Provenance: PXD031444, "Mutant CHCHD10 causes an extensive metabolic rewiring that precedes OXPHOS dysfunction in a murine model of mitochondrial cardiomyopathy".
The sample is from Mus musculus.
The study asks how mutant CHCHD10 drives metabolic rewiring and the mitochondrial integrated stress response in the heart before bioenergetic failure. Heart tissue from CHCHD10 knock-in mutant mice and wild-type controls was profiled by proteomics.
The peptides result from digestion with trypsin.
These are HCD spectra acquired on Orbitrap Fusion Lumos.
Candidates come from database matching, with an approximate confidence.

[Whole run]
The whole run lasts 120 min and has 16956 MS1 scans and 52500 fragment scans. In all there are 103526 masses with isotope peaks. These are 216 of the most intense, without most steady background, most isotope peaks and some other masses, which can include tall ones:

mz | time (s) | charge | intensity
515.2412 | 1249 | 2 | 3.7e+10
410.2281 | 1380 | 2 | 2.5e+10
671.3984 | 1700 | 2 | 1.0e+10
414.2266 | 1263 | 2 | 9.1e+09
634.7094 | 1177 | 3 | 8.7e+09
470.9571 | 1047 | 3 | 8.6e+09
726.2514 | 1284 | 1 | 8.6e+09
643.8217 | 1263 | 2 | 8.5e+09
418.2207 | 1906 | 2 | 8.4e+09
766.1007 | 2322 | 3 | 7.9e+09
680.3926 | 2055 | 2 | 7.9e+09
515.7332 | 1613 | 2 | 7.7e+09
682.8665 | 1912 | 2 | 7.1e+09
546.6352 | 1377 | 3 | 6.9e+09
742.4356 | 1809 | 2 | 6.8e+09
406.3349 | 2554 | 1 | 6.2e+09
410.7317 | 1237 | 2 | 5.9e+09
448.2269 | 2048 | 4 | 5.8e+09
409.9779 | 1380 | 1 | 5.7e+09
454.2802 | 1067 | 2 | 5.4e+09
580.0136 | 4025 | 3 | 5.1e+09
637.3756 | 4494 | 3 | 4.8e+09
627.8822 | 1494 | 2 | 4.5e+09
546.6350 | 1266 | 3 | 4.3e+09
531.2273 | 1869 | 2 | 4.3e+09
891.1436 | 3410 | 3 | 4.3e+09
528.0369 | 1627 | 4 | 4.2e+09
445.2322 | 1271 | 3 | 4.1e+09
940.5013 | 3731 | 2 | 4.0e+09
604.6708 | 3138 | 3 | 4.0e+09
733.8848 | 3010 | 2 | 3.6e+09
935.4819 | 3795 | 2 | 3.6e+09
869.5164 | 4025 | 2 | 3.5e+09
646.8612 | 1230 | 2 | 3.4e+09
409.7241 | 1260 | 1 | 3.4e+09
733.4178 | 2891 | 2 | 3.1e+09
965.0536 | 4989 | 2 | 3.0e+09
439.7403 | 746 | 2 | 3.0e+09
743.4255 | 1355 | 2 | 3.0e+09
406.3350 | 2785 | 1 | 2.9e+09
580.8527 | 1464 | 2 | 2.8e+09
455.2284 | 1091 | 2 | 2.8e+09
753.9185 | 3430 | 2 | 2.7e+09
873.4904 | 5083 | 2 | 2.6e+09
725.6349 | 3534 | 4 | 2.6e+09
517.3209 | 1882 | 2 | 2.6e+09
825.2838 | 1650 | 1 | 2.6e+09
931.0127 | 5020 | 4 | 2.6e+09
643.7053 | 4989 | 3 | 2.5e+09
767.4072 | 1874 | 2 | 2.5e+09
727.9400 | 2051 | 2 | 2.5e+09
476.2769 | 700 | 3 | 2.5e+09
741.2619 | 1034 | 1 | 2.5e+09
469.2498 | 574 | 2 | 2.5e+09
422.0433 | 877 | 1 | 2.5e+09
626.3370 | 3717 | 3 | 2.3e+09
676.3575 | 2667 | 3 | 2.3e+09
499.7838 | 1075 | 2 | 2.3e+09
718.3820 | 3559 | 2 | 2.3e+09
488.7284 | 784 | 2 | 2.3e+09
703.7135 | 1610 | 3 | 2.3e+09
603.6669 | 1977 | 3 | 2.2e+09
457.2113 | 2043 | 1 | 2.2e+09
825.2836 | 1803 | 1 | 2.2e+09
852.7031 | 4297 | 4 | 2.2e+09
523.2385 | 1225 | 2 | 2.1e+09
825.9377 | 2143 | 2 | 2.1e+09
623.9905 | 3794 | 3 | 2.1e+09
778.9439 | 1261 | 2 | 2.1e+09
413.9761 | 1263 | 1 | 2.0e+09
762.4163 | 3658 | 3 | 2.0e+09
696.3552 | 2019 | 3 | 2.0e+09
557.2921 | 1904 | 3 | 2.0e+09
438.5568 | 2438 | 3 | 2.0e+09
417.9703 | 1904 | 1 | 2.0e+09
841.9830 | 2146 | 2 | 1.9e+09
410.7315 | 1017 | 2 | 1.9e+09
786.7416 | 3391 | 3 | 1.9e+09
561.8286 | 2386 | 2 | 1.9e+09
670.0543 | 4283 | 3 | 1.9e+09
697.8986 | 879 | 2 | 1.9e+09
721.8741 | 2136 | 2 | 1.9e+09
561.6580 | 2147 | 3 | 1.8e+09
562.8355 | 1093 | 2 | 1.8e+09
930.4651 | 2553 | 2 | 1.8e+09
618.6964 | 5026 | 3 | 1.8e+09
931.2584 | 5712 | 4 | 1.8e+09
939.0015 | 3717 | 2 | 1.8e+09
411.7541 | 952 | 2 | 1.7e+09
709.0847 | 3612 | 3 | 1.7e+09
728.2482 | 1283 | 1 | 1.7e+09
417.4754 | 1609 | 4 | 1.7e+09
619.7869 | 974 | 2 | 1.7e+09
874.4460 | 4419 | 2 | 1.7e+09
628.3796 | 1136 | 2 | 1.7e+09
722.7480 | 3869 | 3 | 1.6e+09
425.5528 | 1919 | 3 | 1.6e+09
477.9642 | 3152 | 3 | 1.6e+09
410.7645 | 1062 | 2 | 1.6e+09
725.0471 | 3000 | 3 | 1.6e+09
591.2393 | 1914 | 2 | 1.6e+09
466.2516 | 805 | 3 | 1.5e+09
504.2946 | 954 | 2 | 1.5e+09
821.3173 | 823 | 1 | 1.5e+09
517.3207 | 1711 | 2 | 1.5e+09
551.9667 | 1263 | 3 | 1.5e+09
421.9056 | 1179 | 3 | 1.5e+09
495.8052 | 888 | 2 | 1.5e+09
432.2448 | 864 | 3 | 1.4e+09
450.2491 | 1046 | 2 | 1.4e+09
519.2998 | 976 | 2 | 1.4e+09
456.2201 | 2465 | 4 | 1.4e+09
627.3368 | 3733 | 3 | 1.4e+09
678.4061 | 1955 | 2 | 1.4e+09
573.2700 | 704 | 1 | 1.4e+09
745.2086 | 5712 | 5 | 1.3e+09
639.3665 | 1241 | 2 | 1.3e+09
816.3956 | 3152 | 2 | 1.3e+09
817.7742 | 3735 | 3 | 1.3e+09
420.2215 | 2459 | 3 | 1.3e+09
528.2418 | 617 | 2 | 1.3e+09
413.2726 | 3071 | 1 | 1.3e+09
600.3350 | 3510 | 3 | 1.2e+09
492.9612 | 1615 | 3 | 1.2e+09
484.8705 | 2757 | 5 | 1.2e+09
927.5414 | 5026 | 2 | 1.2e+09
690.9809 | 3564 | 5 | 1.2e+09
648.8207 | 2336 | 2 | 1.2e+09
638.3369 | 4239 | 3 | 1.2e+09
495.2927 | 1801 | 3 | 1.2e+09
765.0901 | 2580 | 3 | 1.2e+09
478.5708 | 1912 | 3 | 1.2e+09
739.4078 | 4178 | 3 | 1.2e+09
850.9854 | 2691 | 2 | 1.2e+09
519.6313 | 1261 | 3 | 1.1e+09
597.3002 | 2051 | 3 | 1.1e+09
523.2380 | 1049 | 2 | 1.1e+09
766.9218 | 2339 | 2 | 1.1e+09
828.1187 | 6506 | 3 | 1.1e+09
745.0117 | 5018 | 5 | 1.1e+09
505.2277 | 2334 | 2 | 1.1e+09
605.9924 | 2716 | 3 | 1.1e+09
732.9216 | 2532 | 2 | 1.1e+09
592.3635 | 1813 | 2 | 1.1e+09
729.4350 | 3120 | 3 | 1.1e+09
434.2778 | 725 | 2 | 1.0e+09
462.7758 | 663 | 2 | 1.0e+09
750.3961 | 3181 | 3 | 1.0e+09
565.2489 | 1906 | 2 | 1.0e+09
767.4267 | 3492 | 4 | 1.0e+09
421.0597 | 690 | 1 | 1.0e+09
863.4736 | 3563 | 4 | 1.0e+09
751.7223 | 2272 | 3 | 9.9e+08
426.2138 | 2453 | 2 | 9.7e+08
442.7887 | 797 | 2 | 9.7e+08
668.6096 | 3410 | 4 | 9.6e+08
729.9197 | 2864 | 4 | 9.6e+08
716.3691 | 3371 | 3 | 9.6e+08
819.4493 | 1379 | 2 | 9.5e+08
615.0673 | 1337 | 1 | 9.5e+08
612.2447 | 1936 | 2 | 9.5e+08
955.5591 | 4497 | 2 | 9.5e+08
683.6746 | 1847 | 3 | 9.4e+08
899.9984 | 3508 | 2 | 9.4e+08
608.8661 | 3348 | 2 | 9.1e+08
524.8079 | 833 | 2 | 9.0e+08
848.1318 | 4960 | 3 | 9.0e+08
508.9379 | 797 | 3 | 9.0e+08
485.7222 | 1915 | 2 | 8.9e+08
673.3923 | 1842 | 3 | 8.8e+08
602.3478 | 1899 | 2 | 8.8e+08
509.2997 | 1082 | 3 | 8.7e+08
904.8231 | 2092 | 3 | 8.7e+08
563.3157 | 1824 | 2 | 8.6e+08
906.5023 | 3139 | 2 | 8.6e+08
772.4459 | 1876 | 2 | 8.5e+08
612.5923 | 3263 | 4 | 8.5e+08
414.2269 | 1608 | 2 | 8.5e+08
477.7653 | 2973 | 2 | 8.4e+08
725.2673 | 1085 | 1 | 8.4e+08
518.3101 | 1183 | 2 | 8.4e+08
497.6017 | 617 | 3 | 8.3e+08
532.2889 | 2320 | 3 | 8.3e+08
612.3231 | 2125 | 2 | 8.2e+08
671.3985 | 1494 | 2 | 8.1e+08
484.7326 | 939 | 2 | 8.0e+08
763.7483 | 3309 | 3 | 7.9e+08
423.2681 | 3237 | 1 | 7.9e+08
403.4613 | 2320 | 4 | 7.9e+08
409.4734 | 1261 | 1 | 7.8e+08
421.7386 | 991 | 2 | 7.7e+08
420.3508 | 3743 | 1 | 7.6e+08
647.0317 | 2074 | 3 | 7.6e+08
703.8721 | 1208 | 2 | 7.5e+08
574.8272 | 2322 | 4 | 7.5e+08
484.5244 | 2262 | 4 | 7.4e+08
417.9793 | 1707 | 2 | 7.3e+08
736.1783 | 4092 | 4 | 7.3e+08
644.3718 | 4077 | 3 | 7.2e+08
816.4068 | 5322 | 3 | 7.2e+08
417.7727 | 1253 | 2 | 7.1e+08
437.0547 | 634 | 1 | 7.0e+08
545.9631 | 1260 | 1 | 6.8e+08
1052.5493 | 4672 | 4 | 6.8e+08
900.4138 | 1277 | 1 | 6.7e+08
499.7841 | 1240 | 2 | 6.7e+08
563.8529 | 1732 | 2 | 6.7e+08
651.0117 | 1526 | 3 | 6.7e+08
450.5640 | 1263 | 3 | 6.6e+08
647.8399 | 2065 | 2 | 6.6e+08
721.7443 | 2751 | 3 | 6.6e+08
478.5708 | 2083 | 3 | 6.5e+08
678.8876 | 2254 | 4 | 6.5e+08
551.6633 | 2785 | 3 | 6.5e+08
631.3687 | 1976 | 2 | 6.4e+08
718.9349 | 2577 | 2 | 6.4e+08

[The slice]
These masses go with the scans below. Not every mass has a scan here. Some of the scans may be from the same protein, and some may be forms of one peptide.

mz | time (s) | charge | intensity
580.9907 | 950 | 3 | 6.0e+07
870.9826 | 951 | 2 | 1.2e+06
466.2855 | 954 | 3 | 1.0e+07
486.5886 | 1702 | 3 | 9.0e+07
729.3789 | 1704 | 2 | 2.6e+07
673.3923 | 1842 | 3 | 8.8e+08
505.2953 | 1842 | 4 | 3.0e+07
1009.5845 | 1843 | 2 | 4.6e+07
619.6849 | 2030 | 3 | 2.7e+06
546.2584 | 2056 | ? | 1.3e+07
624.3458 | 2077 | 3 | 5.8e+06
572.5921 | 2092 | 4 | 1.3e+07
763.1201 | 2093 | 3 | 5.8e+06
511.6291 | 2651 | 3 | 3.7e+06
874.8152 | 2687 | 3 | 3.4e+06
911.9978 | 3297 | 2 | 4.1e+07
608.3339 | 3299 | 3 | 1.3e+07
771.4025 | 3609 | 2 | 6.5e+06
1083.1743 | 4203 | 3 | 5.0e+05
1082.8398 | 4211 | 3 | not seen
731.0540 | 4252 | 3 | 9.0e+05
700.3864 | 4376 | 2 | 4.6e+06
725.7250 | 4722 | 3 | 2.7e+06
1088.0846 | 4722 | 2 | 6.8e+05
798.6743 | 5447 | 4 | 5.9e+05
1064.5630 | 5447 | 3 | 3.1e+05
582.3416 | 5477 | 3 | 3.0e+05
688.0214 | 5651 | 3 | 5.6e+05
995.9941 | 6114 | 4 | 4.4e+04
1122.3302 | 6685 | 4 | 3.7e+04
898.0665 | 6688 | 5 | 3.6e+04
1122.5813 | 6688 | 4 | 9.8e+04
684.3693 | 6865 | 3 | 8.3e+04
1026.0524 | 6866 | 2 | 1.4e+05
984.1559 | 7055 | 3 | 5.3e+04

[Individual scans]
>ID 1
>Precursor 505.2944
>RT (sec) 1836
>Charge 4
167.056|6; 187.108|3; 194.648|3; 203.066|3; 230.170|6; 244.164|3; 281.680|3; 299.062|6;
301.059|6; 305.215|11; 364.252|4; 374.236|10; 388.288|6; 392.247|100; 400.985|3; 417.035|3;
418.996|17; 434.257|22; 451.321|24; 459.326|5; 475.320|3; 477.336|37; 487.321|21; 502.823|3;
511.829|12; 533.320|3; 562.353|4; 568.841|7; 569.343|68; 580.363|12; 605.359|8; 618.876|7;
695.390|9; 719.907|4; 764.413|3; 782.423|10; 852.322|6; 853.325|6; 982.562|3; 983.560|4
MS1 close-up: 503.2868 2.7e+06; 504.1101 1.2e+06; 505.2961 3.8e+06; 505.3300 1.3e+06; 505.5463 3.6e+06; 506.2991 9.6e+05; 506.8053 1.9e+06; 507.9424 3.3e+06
Proposed sequence: [TMTpro]-EVGK[TMTpro]DVSDEK[TMTpro] - 0.99
Source protein: Citrate synthase, mitochondrial (Cs, Q9CZU6)
Marked peaks: 281.680 y2-H2O^2, 305.215 whole tag, 434.257 b1, 451.321 y1, 502.823 b4-H2O^2, 511.829 b4^2, 562.353 a3, 569.343 b5^2, 580.363 y2, 605.359 int(GK[TMTpro]D), 618.876 b6^2, 695.390 y3, 719.907 b8^2, 764.413 y4-H2O, 782.423 y4

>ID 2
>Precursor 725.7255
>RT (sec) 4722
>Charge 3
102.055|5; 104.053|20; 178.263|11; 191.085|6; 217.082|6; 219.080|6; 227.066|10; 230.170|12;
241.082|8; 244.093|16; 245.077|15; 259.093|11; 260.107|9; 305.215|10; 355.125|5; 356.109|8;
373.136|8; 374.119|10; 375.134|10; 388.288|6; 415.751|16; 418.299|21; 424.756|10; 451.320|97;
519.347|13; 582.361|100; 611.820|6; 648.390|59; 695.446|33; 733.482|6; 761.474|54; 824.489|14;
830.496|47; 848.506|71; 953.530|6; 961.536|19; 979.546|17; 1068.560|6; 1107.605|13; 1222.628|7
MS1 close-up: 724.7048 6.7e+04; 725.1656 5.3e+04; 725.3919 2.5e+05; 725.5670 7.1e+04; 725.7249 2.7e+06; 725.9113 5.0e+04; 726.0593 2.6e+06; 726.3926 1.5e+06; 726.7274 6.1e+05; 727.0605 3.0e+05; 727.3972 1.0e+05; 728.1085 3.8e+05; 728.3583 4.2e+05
Proposed sequence: [TMTpro]-LTELSMQDEELMK[TMTpro] - 0.99
Source protein: Mitochondrial import inner membrane translocase subunit Tim10 (Timm10, P62073)
Marked peaks: 102.055 Imm-E, 104.053 Imm-M, 191.085 int(SM-CO), 217.082 int(DE-CO), 219.080 int(SM), 227.066 int(DE-H2O), 241.082 int(EE-H2O), 244.093 int(QD), 245.077 int(DE), 259.093 int(EE), 260.107 int(MQ), 305.215 whole tag, 355.125 int(QDE-H2O), 356.109 int(DEE-H2O), 373.136 int(QDE), 374.119 int(DEE), 375.134 int(MQD), 418.299 b1, 451.320 y1, 519.347 b2, 582.361 y2, 648.390 b3, 695.446 y3, 733.482 a4, 761.474 b4, 824.489 y4, 830.496 b5-H2O, 848.506 b5, 953.530 y5, 961.536 b6-H2O, 979.546 b6, 1068.560 y6, 1107.605 b7, 1222.628 b8

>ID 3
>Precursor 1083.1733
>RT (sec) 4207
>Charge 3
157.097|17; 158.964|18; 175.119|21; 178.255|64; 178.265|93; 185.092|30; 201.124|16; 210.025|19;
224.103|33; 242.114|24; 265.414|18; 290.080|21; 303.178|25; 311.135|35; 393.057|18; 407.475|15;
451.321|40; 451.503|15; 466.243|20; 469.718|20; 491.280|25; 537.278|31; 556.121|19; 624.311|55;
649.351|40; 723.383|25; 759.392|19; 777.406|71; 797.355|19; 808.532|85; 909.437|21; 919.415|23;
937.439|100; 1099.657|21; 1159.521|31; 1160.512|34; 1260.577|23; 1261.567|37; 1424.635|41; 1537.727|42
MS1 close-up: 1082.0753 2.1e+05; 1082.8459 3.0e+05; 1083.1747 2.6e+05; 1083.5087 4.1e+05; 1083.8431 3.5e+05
Proposed sequence: [TMTpro]-ADGTQC[Carbamidomethyl]PSGSSGTTVIYTC[Carbamidomethyl]EFVSAYGAR isolated at M+1 - 0.90
Source protein: Adhesion G protein-coupled receptor F5 (Adgrf5, G5E8Q8)
Marked peaks: 157.097 int(PS-CO), 175.119 y1, 185.092 int(PS), 201.124 int(TV), 224.103 int(PSG-H2O), 242.114 int(PSG), 290.080 int(C[Carbamidomethyl]E), 303.178 y3, 466.243 y4, 491.280 b2, 537.278 y5, 624.311 y6, 649.351 b4, 723.383 y7, 759.392 b5-H2O, 777.406 b5, 919.415 y26^3, 937.439 b6, 1159.521 y10, 1260.577 y11

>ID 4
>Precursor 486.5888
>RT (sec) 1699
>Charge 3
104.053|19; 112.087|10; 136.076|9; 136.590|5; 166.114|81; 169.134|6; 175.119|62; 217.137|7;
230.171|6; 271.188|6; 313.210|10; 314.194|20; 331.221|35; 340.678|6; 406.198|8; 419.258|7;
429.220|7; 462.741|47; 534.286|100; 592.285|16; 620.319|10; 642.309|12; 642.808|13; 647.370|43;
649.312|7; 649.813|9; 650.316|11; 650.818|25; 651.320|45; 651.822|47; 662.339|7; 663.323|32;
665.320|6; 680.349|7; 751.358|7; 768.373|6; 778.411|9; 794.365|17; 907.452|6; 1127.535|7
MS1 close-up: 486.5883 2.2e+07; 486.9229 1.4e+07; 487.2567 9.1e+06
Proposed sequence: [TMTpro]-GGDLMAYDRR - 0.99
Source protein: Heterogeneous nuclear ribonucleoprotein K (Hnrnpk, P61979)
Marked peaks: 104.053 Imm-M, 112.087 Imm-R-NH3, 136.076 Imm-Y, 166.114 y2^2, 175.119 y1, 313.210 y2-H2O, 314.194 y2-NH3, 331.221 y2, 340.678 y5^2, 406.198 y6^2, 419.258 b2, 429.220 y3-NH3, 462.741 y7^2, 534.286 b3, 592.285 y4-NH3, 647.370 b4, 662.339 y5-H2O, 663.323 y5-NH3, 680.349 y5, 778.411 b5, 794.365 y6-NH3, 907.452 y7-NH3, 1127.535 b8

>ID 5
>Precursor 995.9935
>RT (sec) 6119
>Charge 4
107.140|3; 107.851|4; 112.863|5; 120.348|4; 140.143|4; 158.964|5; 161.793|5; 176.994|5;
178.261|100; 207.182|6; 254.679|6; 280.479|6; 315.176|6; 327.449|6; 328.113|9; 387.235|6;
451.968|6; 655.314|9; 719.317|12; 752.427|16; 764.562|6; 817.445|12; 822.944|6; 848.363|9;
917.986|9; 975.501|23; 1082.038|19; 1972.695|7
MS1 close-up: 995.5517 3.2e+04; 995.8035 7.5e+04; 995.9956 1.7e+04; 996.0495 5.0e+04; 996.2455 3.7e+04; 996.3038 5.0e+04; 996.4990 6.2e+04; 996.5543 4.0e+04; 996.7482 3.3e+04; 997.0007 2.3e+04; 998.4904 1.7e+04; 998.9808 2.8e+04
Proposed sequence: [TMTpro]-K[TMTpro]TQQFFDEMADPDLLEESSSLLEPNEM[Oxidation]GR - 0.60
Source protein: Isoform A1-I of V-type proton ATPase 116 kDa subunit a 1 (Atp6v0a1, Q9Z1G4-2) (or a close relative), if the peptide is right
Marked peaks: 315.176 y3-CH4SO, 328.113 int(DPD), 655.314 y6-CH4SO, 719.317 y6, 752.427 b7^2, 848.363 y7, 917.986 b10^2, 975.501 b11^2

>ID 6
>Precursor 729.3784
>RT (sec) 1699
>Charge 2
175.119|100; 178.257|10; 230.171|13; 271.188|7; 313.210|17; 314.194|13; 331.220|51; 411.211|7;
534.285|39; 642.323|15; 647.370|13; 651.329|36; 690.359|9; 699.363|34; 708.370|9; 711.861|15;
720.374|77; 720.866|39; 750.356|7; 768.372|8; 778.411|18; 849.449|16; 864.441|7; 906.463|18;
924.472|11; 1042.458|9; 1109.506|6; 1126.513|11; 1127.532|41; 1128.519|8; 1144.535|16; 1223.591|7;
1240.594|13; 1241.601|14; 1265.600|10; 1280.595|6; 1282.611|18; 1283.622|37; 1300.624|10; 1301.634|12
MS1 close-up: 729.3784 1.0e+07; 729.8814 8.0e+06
The same neutral mass as scan 4, at another charge and at about the same time. Recurring here: that scan's b3, b4, b5, b8, y1 and y2.
Proposed sequence: [TMTpro]-GGDLMAYDRR - 0.99
Source protein: Heterogeneous nuclear ribonucleoprotein K (Hnrnpk, P61979)
Marked peaks: 175.119 y1, 313.210 y2-H2O, 314.194 y2-NH3, 331.220 y2, 534.285 b3, 642.323 b9^2, 647.370 b4, 720.374 p-H2O^2, 720.866 p-NH3^2, 778.411 b5, 849.449 b6, 906.463 y7-H2O, 924.472 y7, 1127.532 b8

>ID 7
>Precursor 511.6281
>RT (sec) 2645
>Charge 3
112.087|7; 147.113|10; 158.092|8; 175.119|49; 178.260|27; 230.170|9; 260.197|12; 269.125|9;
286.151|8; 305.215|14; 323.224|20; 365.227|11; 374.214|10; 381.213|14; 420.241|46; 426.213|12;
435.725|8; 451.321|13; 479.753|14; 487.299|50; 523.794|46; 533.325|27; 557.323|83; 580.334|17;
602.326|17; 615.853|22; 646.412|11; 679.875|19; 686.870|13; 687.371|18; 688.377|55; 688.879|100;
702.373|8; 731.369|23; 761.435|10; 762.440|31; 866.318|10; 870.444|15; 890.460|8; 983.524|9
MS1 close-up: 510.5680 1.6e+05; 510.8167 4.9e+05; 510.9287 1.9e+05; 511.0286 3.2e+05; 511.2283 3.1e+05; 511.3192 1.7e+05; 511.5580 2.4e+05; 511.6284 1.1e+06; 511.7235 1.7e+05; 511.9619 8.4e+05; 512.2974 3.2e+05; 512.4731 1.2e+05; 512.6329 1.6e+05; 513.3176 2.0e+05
Proposed sequence: [TMTpro]-DLLREDLAQR - 0.99
Source protein: Glutathione hydrolase 5 proenzyme (Ggt5, Q9Z2A9)
Marked peaks: 112.087 Imm-R-NH3, 158.092 y1-NH3, 175.119 y1, 286.151 y2-NH3, 305.215 whole tag, 374.214 y3, 420.241 b1, 435.725 y7-NH3^2, 487.299 y4, 523.794 b6^2, 533.325 b2, 557.323 y9^2, 580.334 b7^2, 602.326 y5, 615.853 b8^2, 646.412 b3, 731.369 y6, 870.444 y7-NH3, 983.524 y8-NH3

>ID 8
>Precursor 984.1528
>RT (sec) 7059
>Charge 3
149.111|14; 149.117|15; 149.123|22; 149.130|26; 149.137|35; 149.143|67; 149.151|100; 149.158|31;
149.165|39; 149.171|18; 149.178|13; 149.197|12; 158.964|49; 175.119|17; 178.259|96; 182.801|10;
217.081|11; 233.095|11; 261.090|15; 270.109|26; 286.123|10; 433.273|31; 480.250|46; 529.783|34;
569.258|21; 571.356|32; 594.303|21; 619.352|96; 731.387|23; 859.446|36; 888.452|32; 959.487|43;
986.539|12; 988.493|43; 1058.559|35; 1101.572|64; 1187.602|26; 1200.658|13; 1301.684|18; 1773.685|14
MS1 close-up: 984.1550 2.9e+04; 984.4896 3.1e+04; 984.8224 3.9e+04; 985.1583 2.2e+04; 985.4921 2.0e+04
Proposed sequence: [TMTpro]-QWPGDAVEMEMATVLEQC[Carbamidomethyl]PSIVR - 0.99
Source protein: Tropomodulin-4 (Tmod4, Q9JLH8)
Marked peaks: 175.119 y1, 270.109 int(PGD), 433.273 b1, 569.258 int(PGDAVE), 571.356 y5, 619.352 b2, 731.387 y6, 859.446 y7, 888.452 b5, 959.487 b6, 988.493 y8, 1058.559 b7, 1101.572 y9, 1187.602 b8, 1301.684 y11

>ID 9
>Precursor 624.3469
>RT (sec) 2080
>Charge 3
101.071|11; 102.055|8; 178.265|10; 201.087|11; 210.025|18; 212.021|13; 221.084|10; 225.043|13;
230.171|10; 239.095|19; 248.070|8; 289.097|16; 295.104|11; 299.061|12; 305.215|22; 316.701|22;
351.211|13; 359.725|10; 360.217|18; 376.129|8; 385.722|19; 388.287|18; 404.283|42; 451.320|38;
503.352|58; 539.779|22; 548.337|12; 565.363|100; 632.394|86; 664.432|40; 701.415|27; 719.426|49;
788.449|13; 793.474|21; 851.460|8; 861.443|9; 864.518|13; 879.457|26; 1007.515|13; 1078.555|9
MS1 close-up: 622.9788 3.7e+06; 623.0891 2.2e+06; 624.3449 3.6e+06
Proposed sequence: [TMTpro]-VVESC[Carbamidomethyl]QAEVNK[TMTpro] - 0.99
Source protein: BRISC complex subunit Abraxas 2 (Abraxas2, Q3TCJ1)
Marked peaks: 101.071 Imm-Q, 102.055 Imm-E, 201.087 int(AE), 248.070 int(SC[Carbamidomethyl]), 289.097 int(C[Carbamidomethyl]Q), 305.215 whole tag, 376.129 int(SC[Carbamidomethyl]Q), 404.283 b1, 451.320 y1, 503.352 b2, 548.337 y2-NH3, 565.363 y2, 632.394 b3, 664.432 y3, 701.415 b4-H2O, 719.426 b4, 793.474 y4, 851.460 a5, 861.443 b5-H2O, 864.518 y5, 879.457 b5, 1007.515 b6, 1078.555 b7

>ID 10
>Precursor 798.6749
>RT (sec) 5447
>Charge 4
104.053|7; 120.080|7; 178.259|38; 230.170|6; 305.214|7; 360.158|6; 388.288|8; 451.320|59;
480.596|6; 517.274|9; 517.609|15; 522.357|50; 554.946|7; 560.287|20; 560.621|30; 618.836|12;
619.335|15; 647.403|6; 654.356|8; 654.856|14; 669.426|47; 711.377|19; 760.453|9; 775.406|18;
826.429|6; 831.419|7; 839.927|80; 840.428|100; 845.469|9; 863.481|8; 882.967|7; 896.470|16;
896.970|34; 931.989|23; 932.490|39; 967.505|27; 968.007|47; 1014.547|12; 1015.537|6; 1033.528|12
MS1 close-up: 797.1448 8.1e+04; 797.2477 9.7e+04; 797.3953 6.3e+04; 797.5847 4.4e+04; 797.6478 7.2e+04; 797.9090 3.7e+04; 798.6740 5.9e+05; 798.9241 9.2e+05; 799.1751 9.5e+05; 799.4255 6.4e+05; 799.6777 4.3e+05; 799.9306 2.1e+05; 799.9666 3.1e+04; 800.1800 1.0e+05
Proposed sequence: [TMTpro]-ALEAAHGPGQANQEIAAMIDTEFAK[TMTpro] - 0.99
Source protein: TGF-beta-activated kinase 1 and MAP3K7-binding protein 1 (Tab1, Q8CF89)
Marked peaks: 104.053 Imm-M, 120.080 Imm-F, 305.214 whole tag, 360.158 int(MID), 451.320 y1, 522.357 y2, 618.836 b10^2, 619.335 b10^2 iso1, 654.356 b11^2, 669.426 y3, 711.377 b12^2, 760.453 b5, 775.406 b13^2, 831.419 b14-NH3^2, 839.927 b14^2, 840.428 b14^2 iso1, 896.470 b15^2, 931.989 b16^2, 932.490 b16^2 iso1, 967.505 b17^2, 968.007 b17^2 iso1, 1014.547 y6, 1033.528 y16-H2O^2

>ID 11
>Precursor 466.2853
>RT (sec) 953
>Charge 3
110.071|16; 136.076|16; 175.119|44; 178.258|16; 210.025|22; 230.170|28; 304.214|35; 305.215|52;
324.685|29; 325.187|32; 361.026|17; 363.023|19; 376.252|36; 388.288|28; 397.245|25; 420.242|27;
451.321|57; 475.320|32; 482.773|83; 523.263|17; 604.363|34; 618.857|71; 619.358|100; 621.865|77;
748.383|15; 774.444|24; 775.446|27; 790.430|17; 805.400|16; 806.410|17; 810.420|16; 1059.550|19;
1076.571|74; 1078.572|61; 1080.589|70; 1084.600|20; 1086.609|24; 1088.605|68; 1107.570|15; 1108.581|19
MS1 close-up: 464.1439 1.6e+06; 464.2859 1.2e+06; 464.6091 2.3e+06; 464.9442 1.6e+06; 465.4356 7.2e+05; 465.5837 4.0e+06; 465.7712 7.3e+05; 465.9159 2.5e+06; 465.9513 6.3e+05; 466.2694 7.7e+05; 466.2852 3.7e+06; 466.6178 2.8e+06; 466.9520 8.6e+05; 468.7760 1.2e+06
Proposed sequence: [TMTpro]-AVEADRK[TMTpro] - 0.95
Source protein: Sorbin and SH3 domain containing 1 (Sorbs1, A0A5F8MPJ2)
Marked peaks: 304.214 y2^2, 305.215 whole tag, 376.252 b1, 397.245 y4^2, 451.321 y1, 475.320 b2, 604.363 b3, 790.430 b5

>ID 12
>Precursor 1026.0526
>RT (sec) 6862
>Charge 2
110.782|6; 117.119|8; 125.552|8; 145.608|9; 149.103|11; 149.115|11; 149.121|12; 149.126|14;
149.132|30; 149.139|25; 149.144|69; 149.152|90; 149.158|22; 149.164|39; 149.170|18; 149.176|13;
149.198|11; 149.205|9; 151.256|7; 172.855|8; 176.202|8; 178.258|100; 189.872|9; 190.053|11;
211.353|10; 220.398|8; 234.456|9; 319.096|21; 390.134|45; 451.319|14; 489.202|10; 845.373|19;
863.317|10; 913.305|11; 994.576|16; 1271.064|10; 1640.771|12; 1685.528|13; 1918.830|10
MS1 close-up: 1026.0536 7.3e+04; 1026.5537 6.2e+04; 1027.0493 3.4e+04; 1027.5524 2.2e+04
Proposed sequence: [Acetyl]-M[Oxidation]EAVLNELVSVEDLK[TMTpro] - 0.99
Source protein: Mitochondrial fission 1 protein (Fis1, Q9CQ92)
Marked peaks: 190.053 b1, 319.096 b2, 390.134 b3, 451.319 y1, 489.202 b4, 845.373 b7, 994.576 y6

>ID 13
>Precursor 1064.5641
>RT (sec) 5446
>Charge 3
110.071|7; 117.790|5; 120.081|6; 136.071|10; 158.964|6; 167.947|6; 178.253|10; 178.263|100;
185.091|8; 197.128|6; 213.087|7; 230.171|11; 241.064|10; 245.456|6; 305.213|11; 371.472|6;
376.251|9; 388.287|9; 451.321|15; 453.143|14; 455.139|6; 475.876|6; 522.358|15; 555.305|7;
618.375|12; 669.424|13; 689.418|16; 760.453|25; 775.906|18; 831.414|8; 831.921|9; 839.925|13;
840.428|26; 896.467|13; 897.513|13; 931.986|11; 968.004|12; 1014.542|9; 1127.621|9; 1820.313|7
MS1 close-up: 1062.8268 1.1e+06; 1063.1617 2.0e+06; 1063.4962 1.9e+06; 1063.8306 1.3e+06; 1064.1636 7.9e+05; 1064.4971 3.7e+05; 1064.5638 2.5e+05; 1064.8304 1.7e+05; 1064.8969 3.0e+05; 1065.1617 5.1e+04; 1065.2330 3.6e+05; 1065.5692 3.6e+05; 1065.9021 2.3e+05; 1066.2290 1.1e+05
The same neutral mass as scan 10, in a different charge state and at about the same time. Shared peaks include scan 10's b5, b14^2, b15^2, b16^2, y1, y2, y3 and y6.
Proposed sequence: [TMTpro]-ALEAAHGPGQANQEIAAMIDTEFAK[TMTpro] - 0.99
Source protein: TGF-beta-activated kinase 1 and MAP3K7-binding protein 1 (Tab1, Q8CF89)
Marked peaks: 110.071 Imm-H, 120.081 Imm-F, 305.213 whole tag, 376.251 b1, 451.321 y1, 522.358 y2, 555.305 y7-H2O^2, 618.375 b3, 669.424 y3, 689.418 b4, 760.453 b5, 831.414 b14-NH3^2, 831.921 b14-NH3^2 iso1, 839.925 b14^2, 840.428 b14^2 iso1, 896.467 b15^2, 897.513 b6, 931.986 b16^2, 1014.542 y6, 1127.621 y7

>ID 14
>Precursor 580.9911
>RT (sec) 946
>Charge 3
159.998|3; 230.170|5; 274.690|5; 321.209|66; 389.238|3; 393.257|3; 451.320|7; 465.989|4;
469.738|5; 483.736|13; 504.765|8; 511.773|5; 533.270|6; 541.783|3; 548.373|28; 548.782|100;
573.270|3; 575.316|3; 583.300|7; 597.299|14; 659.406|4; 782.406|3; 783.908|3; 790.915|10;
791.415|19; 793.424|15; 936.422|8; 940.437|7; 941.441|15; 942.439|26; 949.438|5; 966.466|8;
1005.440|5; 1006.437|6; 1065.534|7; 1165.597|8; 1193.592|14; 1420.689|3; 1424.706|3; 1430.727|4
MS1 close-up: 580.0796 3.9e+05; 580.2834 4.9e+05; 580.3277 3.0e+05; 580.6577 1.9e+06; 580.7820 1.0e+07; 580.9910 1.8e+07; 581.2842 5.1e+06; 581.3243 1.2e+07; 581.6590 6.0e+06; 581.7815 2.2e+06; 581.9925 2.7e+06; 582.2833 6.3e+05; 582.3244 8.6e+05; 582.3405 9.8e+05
Proposed sequence: [TMTpro]-REC[Carbamidomethyl]SEVQPK[TMTpro] - 0.98
Source protein: NADH dehydrogenase [ubiquinone] 1 alpha subcomplex subunit 2 (Ndufa2, Q9CQ75)
Marked peaks: 274.690 y2^2, 451.320 y1, 483.736 b5^2, 533.270 b6^2, 548.373 y2, 575.316 p-NH3^3, 597.299 b7^2, 659.406 y3-NH3, 949.438 b5-NH3, 966.466 b5, 1065.534 b6, 1165.597 a7, 1193.592 b7

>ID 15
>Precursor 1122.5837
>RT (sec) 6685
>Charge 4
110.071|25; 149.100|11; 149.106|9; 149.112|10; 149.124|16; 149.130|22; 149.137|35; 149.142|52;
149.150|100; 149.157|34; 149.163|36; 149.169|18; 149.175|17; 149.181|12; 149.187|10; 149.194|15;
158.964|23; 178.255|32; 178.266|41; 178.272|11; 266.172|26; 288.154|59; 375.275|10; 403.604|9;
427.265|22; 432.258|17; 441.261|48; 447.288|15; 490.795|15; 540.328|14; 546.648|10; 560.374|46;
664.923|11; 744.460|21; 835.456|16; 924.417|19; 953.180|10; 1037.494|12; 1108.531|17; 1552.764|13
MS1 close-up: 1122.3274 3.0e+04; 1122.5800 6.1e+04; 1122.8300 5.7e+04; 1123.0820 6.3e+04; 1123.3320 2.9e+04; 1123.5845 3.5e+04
Proposed sequence: [TMTpro]-AALPSHVVTM[Oxidation]LDNFPTNLHPMSQLSAAITALNSESNFAR isolated at M+1 - 0.65; else [TMTpro]-AALPSHVVTMLDNFPTNLHPM[Oxidation]SQLSAAITALNSESNFAR isolated at M+1 - 0.15
Localization is not certain.
Source protein: Citrate synthase, mitochondrial (Cs, Q9CZU6), if the peptide is right
Marked peaks under the best match: 110.071 Imm-H, 432.258 b6-H2O^2, 441.261 b6^2, 447.288 b2, 490.795 b7^2, 540.328 b8^2, 560.374 b3, 744.460 b5, 835.456 b13^2, 924.417 y8, 1037.494 y9, 1108.531 y10

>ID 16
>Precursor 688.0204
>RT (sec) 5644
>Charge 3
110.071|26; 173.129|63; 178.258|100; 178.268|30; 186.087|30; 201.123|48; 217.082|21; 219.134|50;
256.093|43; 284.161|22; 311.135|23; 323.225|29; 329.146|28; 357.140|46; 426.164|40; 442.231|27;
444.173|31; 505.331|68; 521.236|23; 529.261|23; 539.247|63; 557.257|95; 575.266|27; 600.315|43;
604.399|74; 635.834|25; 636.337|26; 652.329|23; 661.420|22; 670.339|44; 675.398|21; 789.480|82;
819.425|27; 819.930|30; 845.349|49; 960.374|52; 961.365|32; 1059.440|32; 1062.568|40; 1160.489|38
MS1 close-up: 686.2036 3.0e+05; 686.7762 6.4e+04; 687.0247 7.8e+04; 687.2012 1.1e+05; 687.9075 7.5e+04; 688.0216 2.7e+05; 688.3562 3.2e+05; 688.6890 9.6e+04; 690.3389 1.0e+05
Proposed sequence: [TMTpro]-TVVGQITVDMMYGGMR - 0.99
Source protein: Citrate synthase, mitochondrial (Cs, Q9CZU6)
Marked peaks: 505.331 b2, 604.399 b3, 661.420 b4, 789.480 b5, 845.349 y7, 960.374 y8, 1059.440 y9, 1160.489 y10

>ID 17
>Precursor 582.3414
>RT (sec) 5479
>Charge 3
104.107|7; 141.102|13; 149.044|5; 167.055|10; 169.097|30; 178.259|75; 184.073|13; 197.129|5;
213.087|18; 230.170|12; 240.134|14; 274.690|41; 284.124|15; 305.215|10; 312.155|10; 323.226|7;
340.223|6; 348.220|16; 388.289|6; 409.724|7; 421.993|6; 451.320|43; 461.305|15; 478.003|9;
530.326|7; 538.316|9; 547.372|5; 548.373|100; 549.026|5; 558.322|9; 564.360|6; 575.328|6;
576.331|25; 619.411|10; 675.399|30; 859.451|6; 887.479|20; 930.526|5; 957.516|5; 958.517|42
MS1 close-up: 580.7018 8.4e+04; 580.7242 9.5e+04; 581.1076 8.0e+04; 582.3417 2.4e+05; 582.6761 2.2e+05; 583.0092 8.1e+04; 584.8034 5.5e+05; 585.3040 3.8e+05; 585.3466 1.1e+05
Proposed sequence: [Acetyl]-PDPSK[TMTpro]SAPAPK[TMTpro] - 0.90
Source protein: Histone H2B type 3-B (H2bc26, Q8CGP0)
Marked peaks: 240.134 int(APA), 274.690 y2^2, 305.215 whole tag, 451.320 y1, 548.373 y2, 619.411 y3, 930.526 a6, 958.517 b6

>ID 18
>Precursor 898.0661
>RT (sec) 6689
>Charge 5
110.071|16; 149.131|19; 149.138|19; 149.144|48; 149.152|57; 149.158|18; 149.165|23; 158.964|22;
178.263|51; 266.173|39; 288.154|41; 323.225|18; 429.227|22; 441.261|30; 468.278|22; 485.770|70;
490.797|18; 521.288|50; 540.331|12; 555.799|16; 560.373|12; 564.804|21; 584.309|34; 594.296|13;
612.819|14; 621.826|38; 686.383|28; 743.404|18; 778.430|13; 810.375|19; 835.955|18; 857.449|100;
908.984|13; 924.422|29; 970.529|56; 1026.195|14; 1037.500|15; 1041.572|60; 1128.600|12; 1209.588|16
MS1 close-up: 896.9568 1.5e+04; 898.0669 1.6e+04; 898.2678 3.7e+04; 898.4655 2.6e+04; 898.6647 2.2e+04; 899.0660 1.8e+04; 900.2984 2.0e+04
Proposed sequence: [TMTpro]-AALPSHVVTM[Oxidation]LDNFPTNLHPMSQLSAAITALNSESNFAR - 0.90
Source protein: Citrate synthase, mitochondrial (Cs, Q9CZU6)
Marked peaks: 110.071 Imm-H, 441.261 b6^2, 490.797 b7^2, 540.331 b8^2, 560.373 b3, 594.296 y5, 778.430 b12^2, 810.375 y7, 908.984 b14^2, 924.422 y8, 1037.500 y9, 1209.588 y11

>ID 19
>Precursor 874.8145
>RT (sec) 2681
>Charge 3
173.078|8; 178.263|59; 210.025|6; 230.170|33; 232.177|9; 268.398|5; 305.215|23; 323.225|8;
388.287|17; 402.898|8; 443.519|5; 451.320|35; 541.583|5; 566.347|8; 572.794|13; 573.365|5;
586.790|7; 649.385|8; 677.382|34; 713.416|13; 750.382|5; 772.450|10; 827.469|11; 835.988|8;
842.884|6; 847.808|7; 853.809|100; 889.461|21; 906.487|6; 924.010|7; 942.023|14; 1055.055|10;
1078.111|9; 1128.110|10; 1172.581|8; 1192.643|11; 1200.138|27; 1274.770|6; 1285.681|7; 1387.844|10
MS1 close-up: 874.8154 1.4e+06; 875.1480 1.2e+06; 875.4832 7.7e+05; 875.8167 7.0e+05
Proposed sequence: unassigned

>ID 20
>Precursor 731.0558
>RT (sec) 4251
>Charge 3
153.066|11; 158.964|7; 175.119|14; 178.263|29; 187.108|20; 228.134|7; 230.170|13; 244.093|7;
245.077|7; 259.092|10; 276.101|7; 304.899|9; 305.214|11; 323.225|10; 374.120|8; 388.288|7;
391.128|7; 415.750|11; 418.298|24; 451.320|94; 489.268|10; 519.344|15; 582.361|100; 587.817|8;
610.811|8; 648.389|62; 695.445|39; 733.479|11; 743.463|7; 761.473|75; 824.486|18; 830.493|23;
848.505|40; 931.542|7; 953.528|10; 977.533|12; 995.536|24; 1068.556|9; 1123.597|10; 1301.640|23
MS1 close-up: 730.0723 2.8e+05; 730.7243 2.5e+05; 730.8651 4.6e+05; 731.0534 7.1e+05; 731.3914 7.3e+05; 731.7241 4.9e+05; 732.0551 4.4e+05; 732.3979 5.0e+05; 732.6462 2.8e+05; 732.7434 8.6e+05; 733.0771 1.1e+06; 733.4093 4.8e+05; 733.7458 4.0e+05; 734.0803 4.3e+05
Relative to scan 2, this peptide measures about 15.99 Da heavier. Shared peaks include scan 2's b4, b5, y1, y2, y3, y4, y5 and y6. Moved by the same mass: that scan's b6 to 995.536, b7 to 1123.597.
Proposed sequence: [TMTpro]-LTELSM[Oxidation]QDEELMK[TMTpro] - 0.99
Source protein: Mitochondrial import inner membrane translocase subunit Tim10 (Timm10, P62073)
Marked peaks: 244.093 int(QD), 245.077 int(DE), 259.092 int(EE), 276.101 int(M[Oxidation]Q), 305.214 whole tag, 374.120 int(DEE), 391.128 int(M[Oxidation]QD), 418.298 b1, 451.320 y1, 519.344 b2, 582.361 y2, 648.389 b3, 695.445 y3, 733.479 a4, 743.463 b4-H2O, 761.473 b4, 824.486 y4, 830.493 b5-H2O, 848.505 b5, 931.542 b6-CH4SO, 953.528 y5, 977.533 b6-H2O, 995.536 b6, 1068.556 y6, 1123.597 b7

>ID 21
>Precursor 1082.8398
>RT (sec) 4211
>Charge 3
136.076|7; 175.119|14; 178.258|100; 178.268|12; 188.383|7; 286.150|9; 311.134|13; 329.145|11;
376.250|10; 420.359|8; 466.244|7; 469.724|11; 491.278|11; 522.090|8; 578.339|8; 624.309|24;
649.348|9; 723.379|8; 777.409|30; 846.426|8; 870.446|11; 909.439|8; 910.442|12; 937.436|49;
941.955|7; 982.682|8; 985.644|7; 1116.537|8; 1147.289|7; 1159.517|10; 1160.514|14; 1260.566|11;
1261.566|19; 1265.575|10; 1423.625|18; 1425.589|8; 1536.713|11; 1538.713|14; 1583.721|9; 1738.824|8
Proposed sequence: [TMTpro]-ADGTQC[Carbamidomethyl]PSGSSGTTVIYTC[Carbamidomethyl]EFVSAYGAR - 0.99
Source protein: Adhesion G protein-coupled receptor F5 (Adgrf5, G5E8Q8)
Marked peaks: 136.076 Imm-Y, 175.119 y1, 286.150 y3-NH3, 329.145 int(PSGS), 376.250 b1, 466.244 y4, 491.278 b2, 624.309 y6, 649.348 b4, 723.379 y7, 777.409 b5, 870.446 y8, 909.439 a6, 910.442 y16-H2O^2, 937.436 b6, 1159.517 y10, 1160.514 y10 iso1, 1260.566 y11, 1265.575 b10, 1423.625 y12, 1536.713 y13

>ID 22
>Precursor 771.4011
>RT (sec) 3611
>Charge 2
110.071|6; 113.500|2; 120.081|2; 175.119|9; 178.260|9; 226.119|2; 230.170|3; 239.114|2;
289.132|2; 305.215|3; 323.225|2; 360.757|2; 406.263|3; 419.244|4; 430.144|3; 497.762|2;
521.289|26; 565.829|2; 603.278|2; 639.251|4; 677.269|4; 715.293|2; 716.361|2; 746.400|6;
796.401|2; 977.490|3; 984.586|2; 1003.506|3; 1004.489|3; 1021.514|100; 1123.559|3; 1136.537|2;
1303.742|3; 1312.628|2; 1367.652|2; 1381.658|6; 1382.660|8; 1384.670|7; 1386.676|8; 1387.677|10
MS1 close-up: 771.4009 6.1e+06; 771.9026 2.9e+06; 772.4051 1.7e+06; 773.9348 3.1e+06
Proposed sequence: [TMTpro]-TDPQFTELMR - 0.99
Source protein: Citrate synthase, mitochondrial (Cs, Q9CZU6)
Marked peaks: 120.081 Imm-F, 175.119 y1, 226.119 int(PQ), 289.132 y2-NH3, 305.215 whole tag, 406.263 b1, 419.244 y3, 521.289 b2, 603.278 int(PQFTE), 716.361 int(PQFTEL), 746.400 b4, 796.401 y6, 977.490 b6-NH3, 1003.506 y8-H2O, 1004.489 y8-NH3, 1021.514 y8, 1123.559 b7, 1136.537 y9

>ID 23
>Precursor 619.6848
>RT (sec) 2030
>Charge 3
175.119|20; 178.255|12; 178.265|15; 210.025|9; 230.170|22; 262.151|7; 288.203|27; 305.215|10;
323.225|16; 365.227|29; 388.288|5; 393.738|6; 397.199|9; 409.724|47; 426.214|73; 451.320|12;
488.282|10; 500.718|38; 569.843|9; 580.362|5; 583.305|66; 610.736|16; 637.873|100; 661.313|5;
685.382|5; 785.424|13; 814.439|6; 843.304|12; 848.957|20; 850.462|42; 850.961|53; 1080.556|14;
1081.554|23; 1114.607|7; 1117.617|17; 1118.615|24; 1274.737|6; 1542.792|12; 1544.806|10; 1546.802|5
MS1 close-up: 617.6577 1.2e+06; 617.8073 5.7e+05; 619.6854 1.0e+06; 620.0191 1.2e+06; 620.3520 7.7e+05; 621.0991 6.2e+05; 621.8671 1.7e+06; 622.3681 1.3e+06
Proposed sequence: [TMTpro]-YDPQK[TMTpro]EAELR - 0.90
Source protein: Calponin-2 (Cnn2, Q08093)
Marked peaks: 175.119 y1, 288.203 y2, 305.215 whole tag, 488.282 y4, 583.305 b2, 637.873 y8^2, 685.382 b6^2, 785.424 b8^2, 1274.737 y8

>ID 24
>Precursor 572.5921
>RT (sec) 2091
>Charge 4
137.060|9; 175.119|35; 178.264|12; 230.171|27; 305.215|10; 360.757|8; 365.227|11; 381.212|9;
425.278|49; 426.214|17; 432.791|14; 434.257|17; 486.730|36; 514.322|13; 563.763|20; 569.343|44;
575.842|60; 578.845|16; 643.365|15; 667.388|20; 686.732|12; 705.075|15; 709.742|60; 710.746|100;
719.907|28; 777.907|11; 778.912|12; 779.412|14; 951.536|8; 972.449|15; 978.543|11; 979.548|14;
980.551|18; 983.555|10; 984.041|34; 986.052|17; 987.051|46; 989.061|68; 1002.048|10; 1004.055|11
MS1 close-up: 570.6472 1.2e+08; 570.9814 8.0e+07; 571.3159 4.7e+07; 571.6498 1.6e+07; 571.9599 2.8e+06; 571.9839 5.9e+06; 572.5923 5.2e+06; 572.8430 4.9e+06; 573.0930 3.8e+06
Compared with scan 1, this peptide measures about 269.19 Da heavier. Shared peaks include scan 1's b1, b5^2 and b8^2.
Proposed sequence: [TMTpro]-EVGK[TMTpro]DVSDEK[TMTpro]LR - 0.99
Source protein: Citrate synthase, mitochondrial (Cs, Q9CZU6)
Marked peaks: 175.119 y1, 305.215 whole tag, 360.757 y3^2, 425.278 y4^2, 434.257 b1, 569.343 b5^2, 575.842 y7^2, 667.388 b10^3, 719.907 b8^2

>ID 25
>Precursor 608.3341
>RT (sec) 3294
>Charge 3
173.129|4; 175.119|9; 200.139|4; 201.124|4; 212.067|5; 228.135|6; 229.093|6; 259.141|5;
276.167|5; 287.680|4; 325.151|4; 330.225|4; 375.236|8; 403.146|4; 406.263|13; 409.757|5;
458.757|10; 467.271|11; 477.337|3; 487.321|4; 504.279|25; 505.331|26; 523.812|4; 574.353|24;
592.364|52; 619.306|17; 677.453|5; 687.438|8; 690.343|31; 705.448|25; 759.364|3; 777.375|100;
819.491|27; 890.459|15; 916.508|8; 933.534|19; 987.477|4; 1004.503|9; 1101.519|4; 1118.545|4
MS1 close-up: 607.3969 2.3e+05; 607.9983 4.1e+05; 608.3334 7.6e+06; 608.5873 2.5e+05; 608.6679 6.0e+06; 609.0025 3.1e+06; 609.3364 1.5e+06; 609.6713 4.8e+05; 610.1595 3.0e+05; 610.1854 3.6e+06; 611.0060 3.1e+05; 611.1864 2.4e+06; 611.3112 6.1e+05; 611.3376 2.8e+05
Proposed sequence: [TMTpro]-TVSLNNLSADEVTR - 0.99
Source protein: NADH dehydrogenase [ubiquinone] 1 alpha subcomplex subunit 2 (Ndufa2, Q9CQ75)
Marked peaks: 173.129 int(SL-CO), 175.119 y1, 200.139 int(LN-CO), 201.124 int(SL), 228.135 int(LN), 229.093 int(NN), 259.141 y2-NH3, 276.167 y2, 375.236 y3, 403.146 int(SADE), 406.263 b1, 477.337 a2, 487.321 b2-H2O, 504.279 y4, 505.331 b2, 574.353 b3-H2O, 592.364 b3, 619.306 y5, 677.453 a4, 687.438 b4-H2O, 690.343 y6, 705.448 b4, 759.364 y7-H2O, 777.375 y7, 819.491 b5, 890.459 y8, 916.508 b6-NH3, 933.534 b6, 987.477 y9-NH3, 1004.503 y9, 1101.519 y10-NH3, 1118.545 y10

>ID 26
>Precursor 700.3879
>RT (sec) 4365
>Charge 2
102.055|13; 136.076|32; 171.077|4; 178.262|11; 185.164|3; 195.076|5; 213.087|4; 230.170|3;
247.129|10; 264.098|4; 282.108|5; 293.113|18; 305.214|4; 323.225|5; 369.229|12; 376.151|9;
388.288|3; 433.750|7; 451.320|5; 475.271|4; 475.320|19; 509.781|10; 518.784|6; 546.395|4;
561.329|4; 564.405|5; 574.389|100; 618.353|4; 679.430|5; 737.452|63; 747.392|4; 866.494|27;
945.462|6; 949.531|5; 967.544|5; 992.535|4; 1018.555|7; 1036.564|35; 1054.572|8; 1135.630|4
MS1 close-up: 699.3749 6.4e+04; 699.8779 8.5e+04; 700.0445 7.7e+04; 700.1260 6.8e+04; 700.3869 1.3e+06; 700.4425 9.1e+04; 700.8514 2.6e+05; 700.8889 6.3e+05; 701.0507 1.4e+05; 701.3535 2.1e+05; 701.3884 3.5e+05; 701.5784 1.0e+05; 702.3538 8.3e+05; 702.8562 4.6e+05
Proposed sequence: [TMTpro]-GLVYETSVLD - 0.99
Source protein: Citrate synthase, mitochondrial (Cs, Q9CZU6)
Marked peaks: 102.055 Imm-E, 136.076 Imm-Y, 247.129 y2, 293.113 int(YE), 305.214 whole tag, 475.320 b2, 546.395 a3, 574.389 b3, 737.452 b4, 866.494 b5, 949.531 b6-H2O, 967.544 b6, 1036.564 b7-H2O, 1054.572 b7, 1135.630 b8-H2O

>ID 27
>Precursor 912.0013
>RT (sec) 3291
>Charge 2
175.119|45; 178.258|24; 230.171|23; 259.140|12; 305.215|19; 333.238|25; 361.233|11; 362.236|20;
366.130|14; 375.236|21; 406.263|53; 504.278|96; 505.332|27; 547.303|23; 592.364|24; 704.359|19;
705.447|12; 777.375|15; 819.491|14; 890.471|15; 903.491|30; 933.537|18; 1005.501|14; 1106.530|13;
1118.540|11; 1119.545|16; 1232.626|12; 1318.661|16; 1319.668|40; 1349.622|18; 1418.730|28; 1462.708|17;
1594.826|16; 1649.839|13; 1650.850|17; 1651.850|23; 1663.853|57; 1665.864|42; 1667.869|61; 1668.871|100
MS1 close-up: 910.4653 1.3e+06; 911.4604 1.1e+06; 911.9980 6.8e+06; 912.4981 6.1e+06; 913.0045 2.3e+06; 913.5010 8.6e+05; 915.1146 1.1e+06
The same neutral mass as scan 25, at another charge and at about the same time. Recurring here: scan 25's b4, b5, b6, y1, y3, y4, y7 and y10.
Proposed sequence: [TMTpro]-TVSLNNLSADEVTR - 0.99
Source protein: NADH dehydrogenase [ubiquinone] 1 alpha subcomplex subunit 2 (Ndufa2, Q9CQ75)
Marked peaks: 175.119 y1, 259.140 y2-NH3, 305.215 whole tag, 375.236 y3, 406.263 b1, 504.278 y4, 505.332 b2, 592.364 b3, 705.447 b4, 777.375 y7, 819.491 b5, 903.491 p-NH3^2, 933.537 b6, 1118.540 y10, 1318.661 y12

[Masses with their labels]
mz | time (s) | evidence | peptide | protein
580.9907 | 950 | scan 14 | [TMTpro]-REC[Carbamidomethyl]SEVQPK[TMTpro] | Ndufa2
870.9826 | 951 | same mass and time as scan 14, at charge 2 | [TMTpro]-REC[Carbamidomethyl]SEVQPK[TMTpro] | Ndufa2
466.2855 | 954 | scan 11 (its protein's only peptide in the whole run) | [TMTpro]-AVEADRK[TMTpro] | Sorbs1 (rests on one peptide)
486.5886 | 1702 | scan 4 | [TMTpro]-GGDLMAYDRR | Hnrnpk
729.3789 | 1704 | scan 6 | [TMTpro]-GGDLMAYDRR | Hnrnpk
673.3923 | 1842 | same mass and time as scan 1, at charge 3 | [TMTpro]-EVGK[TMTpro]DVSDEK[TMTpro] | Cs
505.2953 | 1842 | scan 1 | [TMTpro]-EVGK[TMTpro]DVSDEK[TMTpro] | Cs
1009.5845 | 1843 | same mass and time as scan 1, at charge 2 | [TMTpro]-EVGK[TMTpro]DVSDEK[TMTpro] | Cs
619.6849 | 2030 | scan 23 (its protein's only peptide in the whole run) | [TMTpro]-YDPQK[TMTpro]EAELR | Cnn2 (rests on one peptide)
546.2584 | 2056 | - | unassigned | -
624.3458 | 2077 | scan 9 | [TMTpro]-VVESC[Carbamidomethyl]QAEVNK[TMTpro] | Abraxas2
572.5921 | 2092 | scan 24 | [TMTpro]-EVGK[TMTpro]DVSDEK[TMTpro]LR | Cs
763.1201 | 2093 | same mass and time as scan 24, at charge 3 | [TMTpro]-EVGK[TMTpro]DVSDEK[TMTpro]LR | Cs
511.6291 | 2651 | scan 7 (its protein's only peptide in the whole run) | [TMTpro]-DLLREDLAQR | Ggt5 (rests on one peptide)
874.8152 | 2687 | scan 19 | unassigned | -
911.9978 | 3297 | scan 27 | [TMTpro]-TVSLNNLSADEVTR | Ndufa2
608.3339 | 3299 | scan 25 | [TMTpro]-TVSLNNLSADEVTR | Ndufa2
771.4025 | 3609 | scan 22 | [TMTpro]-TDPQFTELMR | Cs
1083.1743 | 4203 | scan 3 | [TMTpro]-ADGTQC[Carbamidomethyl]PSGSSGTTVIYTC[Carbamidomethyl]EFVSAYGAR isolated at M+1 | Adgrf5
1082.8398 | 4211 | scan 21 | [TMTpro]-ADGTQC[Carbamidomethyl]PSGSSGTTVIYTC[Carbamidomethyl]EFVSAYGAR | Adgrf5
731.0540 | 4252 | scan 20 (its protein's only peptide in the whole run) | [TMTpro]-LTELSM[Oxidation]QDEELMK[TMTpro] | Timm10 (rests on one peptide)
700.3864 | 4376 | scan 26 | [TMTpro]-GLVYETSVLD | Cs
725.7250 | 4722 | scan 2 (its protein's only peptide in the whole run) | [TMTpro]-LTELSMQDEELMK[TMTpro] | Timm10 (rests on one peptide)
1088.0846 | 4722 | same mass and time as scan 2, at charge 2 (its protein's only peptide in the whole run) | [TMTpro]-LTELSMQDEELMK[TMTpro] | Timm10 (rests on one peptide)
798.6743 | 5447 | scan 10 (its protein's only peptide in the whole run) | [TMTpro]-ALEAAHGPGQANQEIAAMIDTEFAK[TMTpro] | Tab1 (rests on one peptide)
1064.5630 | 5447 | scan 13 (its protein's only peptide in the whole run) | [TMTpro]-ALEAAHGPGQANQEIAAMIDTEFAK[TMTpro] | Tab1 (rests on one peptide)
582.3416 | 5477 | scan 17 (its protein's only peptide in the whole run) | [Acetyl]-PDPSK[TMTpro]SAPAPK[TMTpro] | H2bc26 (rests on one peptide)
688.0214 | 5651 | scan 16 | [TMTpro]-TVVGQITVDMMYGGMR | Cs
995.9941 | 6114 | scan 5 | [TMTpro]-K[TMTpro]TQQFFDEMADPDLLEESSSLLEPNEM[Oxidation]GR (uncertain) | Atp6v0a1 (or a close relative), if the peptide is right
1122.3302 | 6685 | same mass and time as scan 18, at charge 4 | [TMTpro]-AALPSHVVTM[Oxidation]LDNFPTNLHPMSQLSAAITALNSESNFAR | Cs
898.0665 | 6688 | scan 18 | [TMTpro]-AALPSHVVTM[Oxidation]LDNFPTNLHPMSQLSAAITALNSESNFAR | Cs
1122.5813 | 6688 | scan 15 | [TMTpro]-AALPSHVVTM[Oxidation]LDNFPTNLHPMSQLSAAITALNSESNFAR isolated at M+1 (uncertain) | Cs, if the peptide is right
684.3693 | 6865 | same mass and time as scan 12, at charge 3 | [Acetyl]-M[Oxidation]EAVLNELVSVEDLK[TMTpro] | Fis1
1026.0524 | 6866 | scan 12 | [Acetyl]-M[Oxidation]EAVLNELVSVEDLK[TMTpro] | Fis1
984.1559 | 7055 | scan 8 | [TMTpro]-QWPGDAVEMEMATVLEQC[Carbamidomethyl]PSIVR | Tmod4

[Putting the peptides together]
- Scans 1, 16, 18, 22, 24 and 26: 6 peptides of Citrate synthase, mitochondrial (Cs, Q9CZU6). These scans cover residues 58-73, 77-86, 145-183, 247-256 and 318-329 of its 464 residues. Scan 15 may belong here too.
- Scans 14, 25 and 27: 2 peptides of NADH dehydrogenase [ubiquinone] 1 alpha subcomplex subunit 2 (Ndufa2, Q9CQ75). These scans cover residues 56-64 and 76-89 of its 99 residues.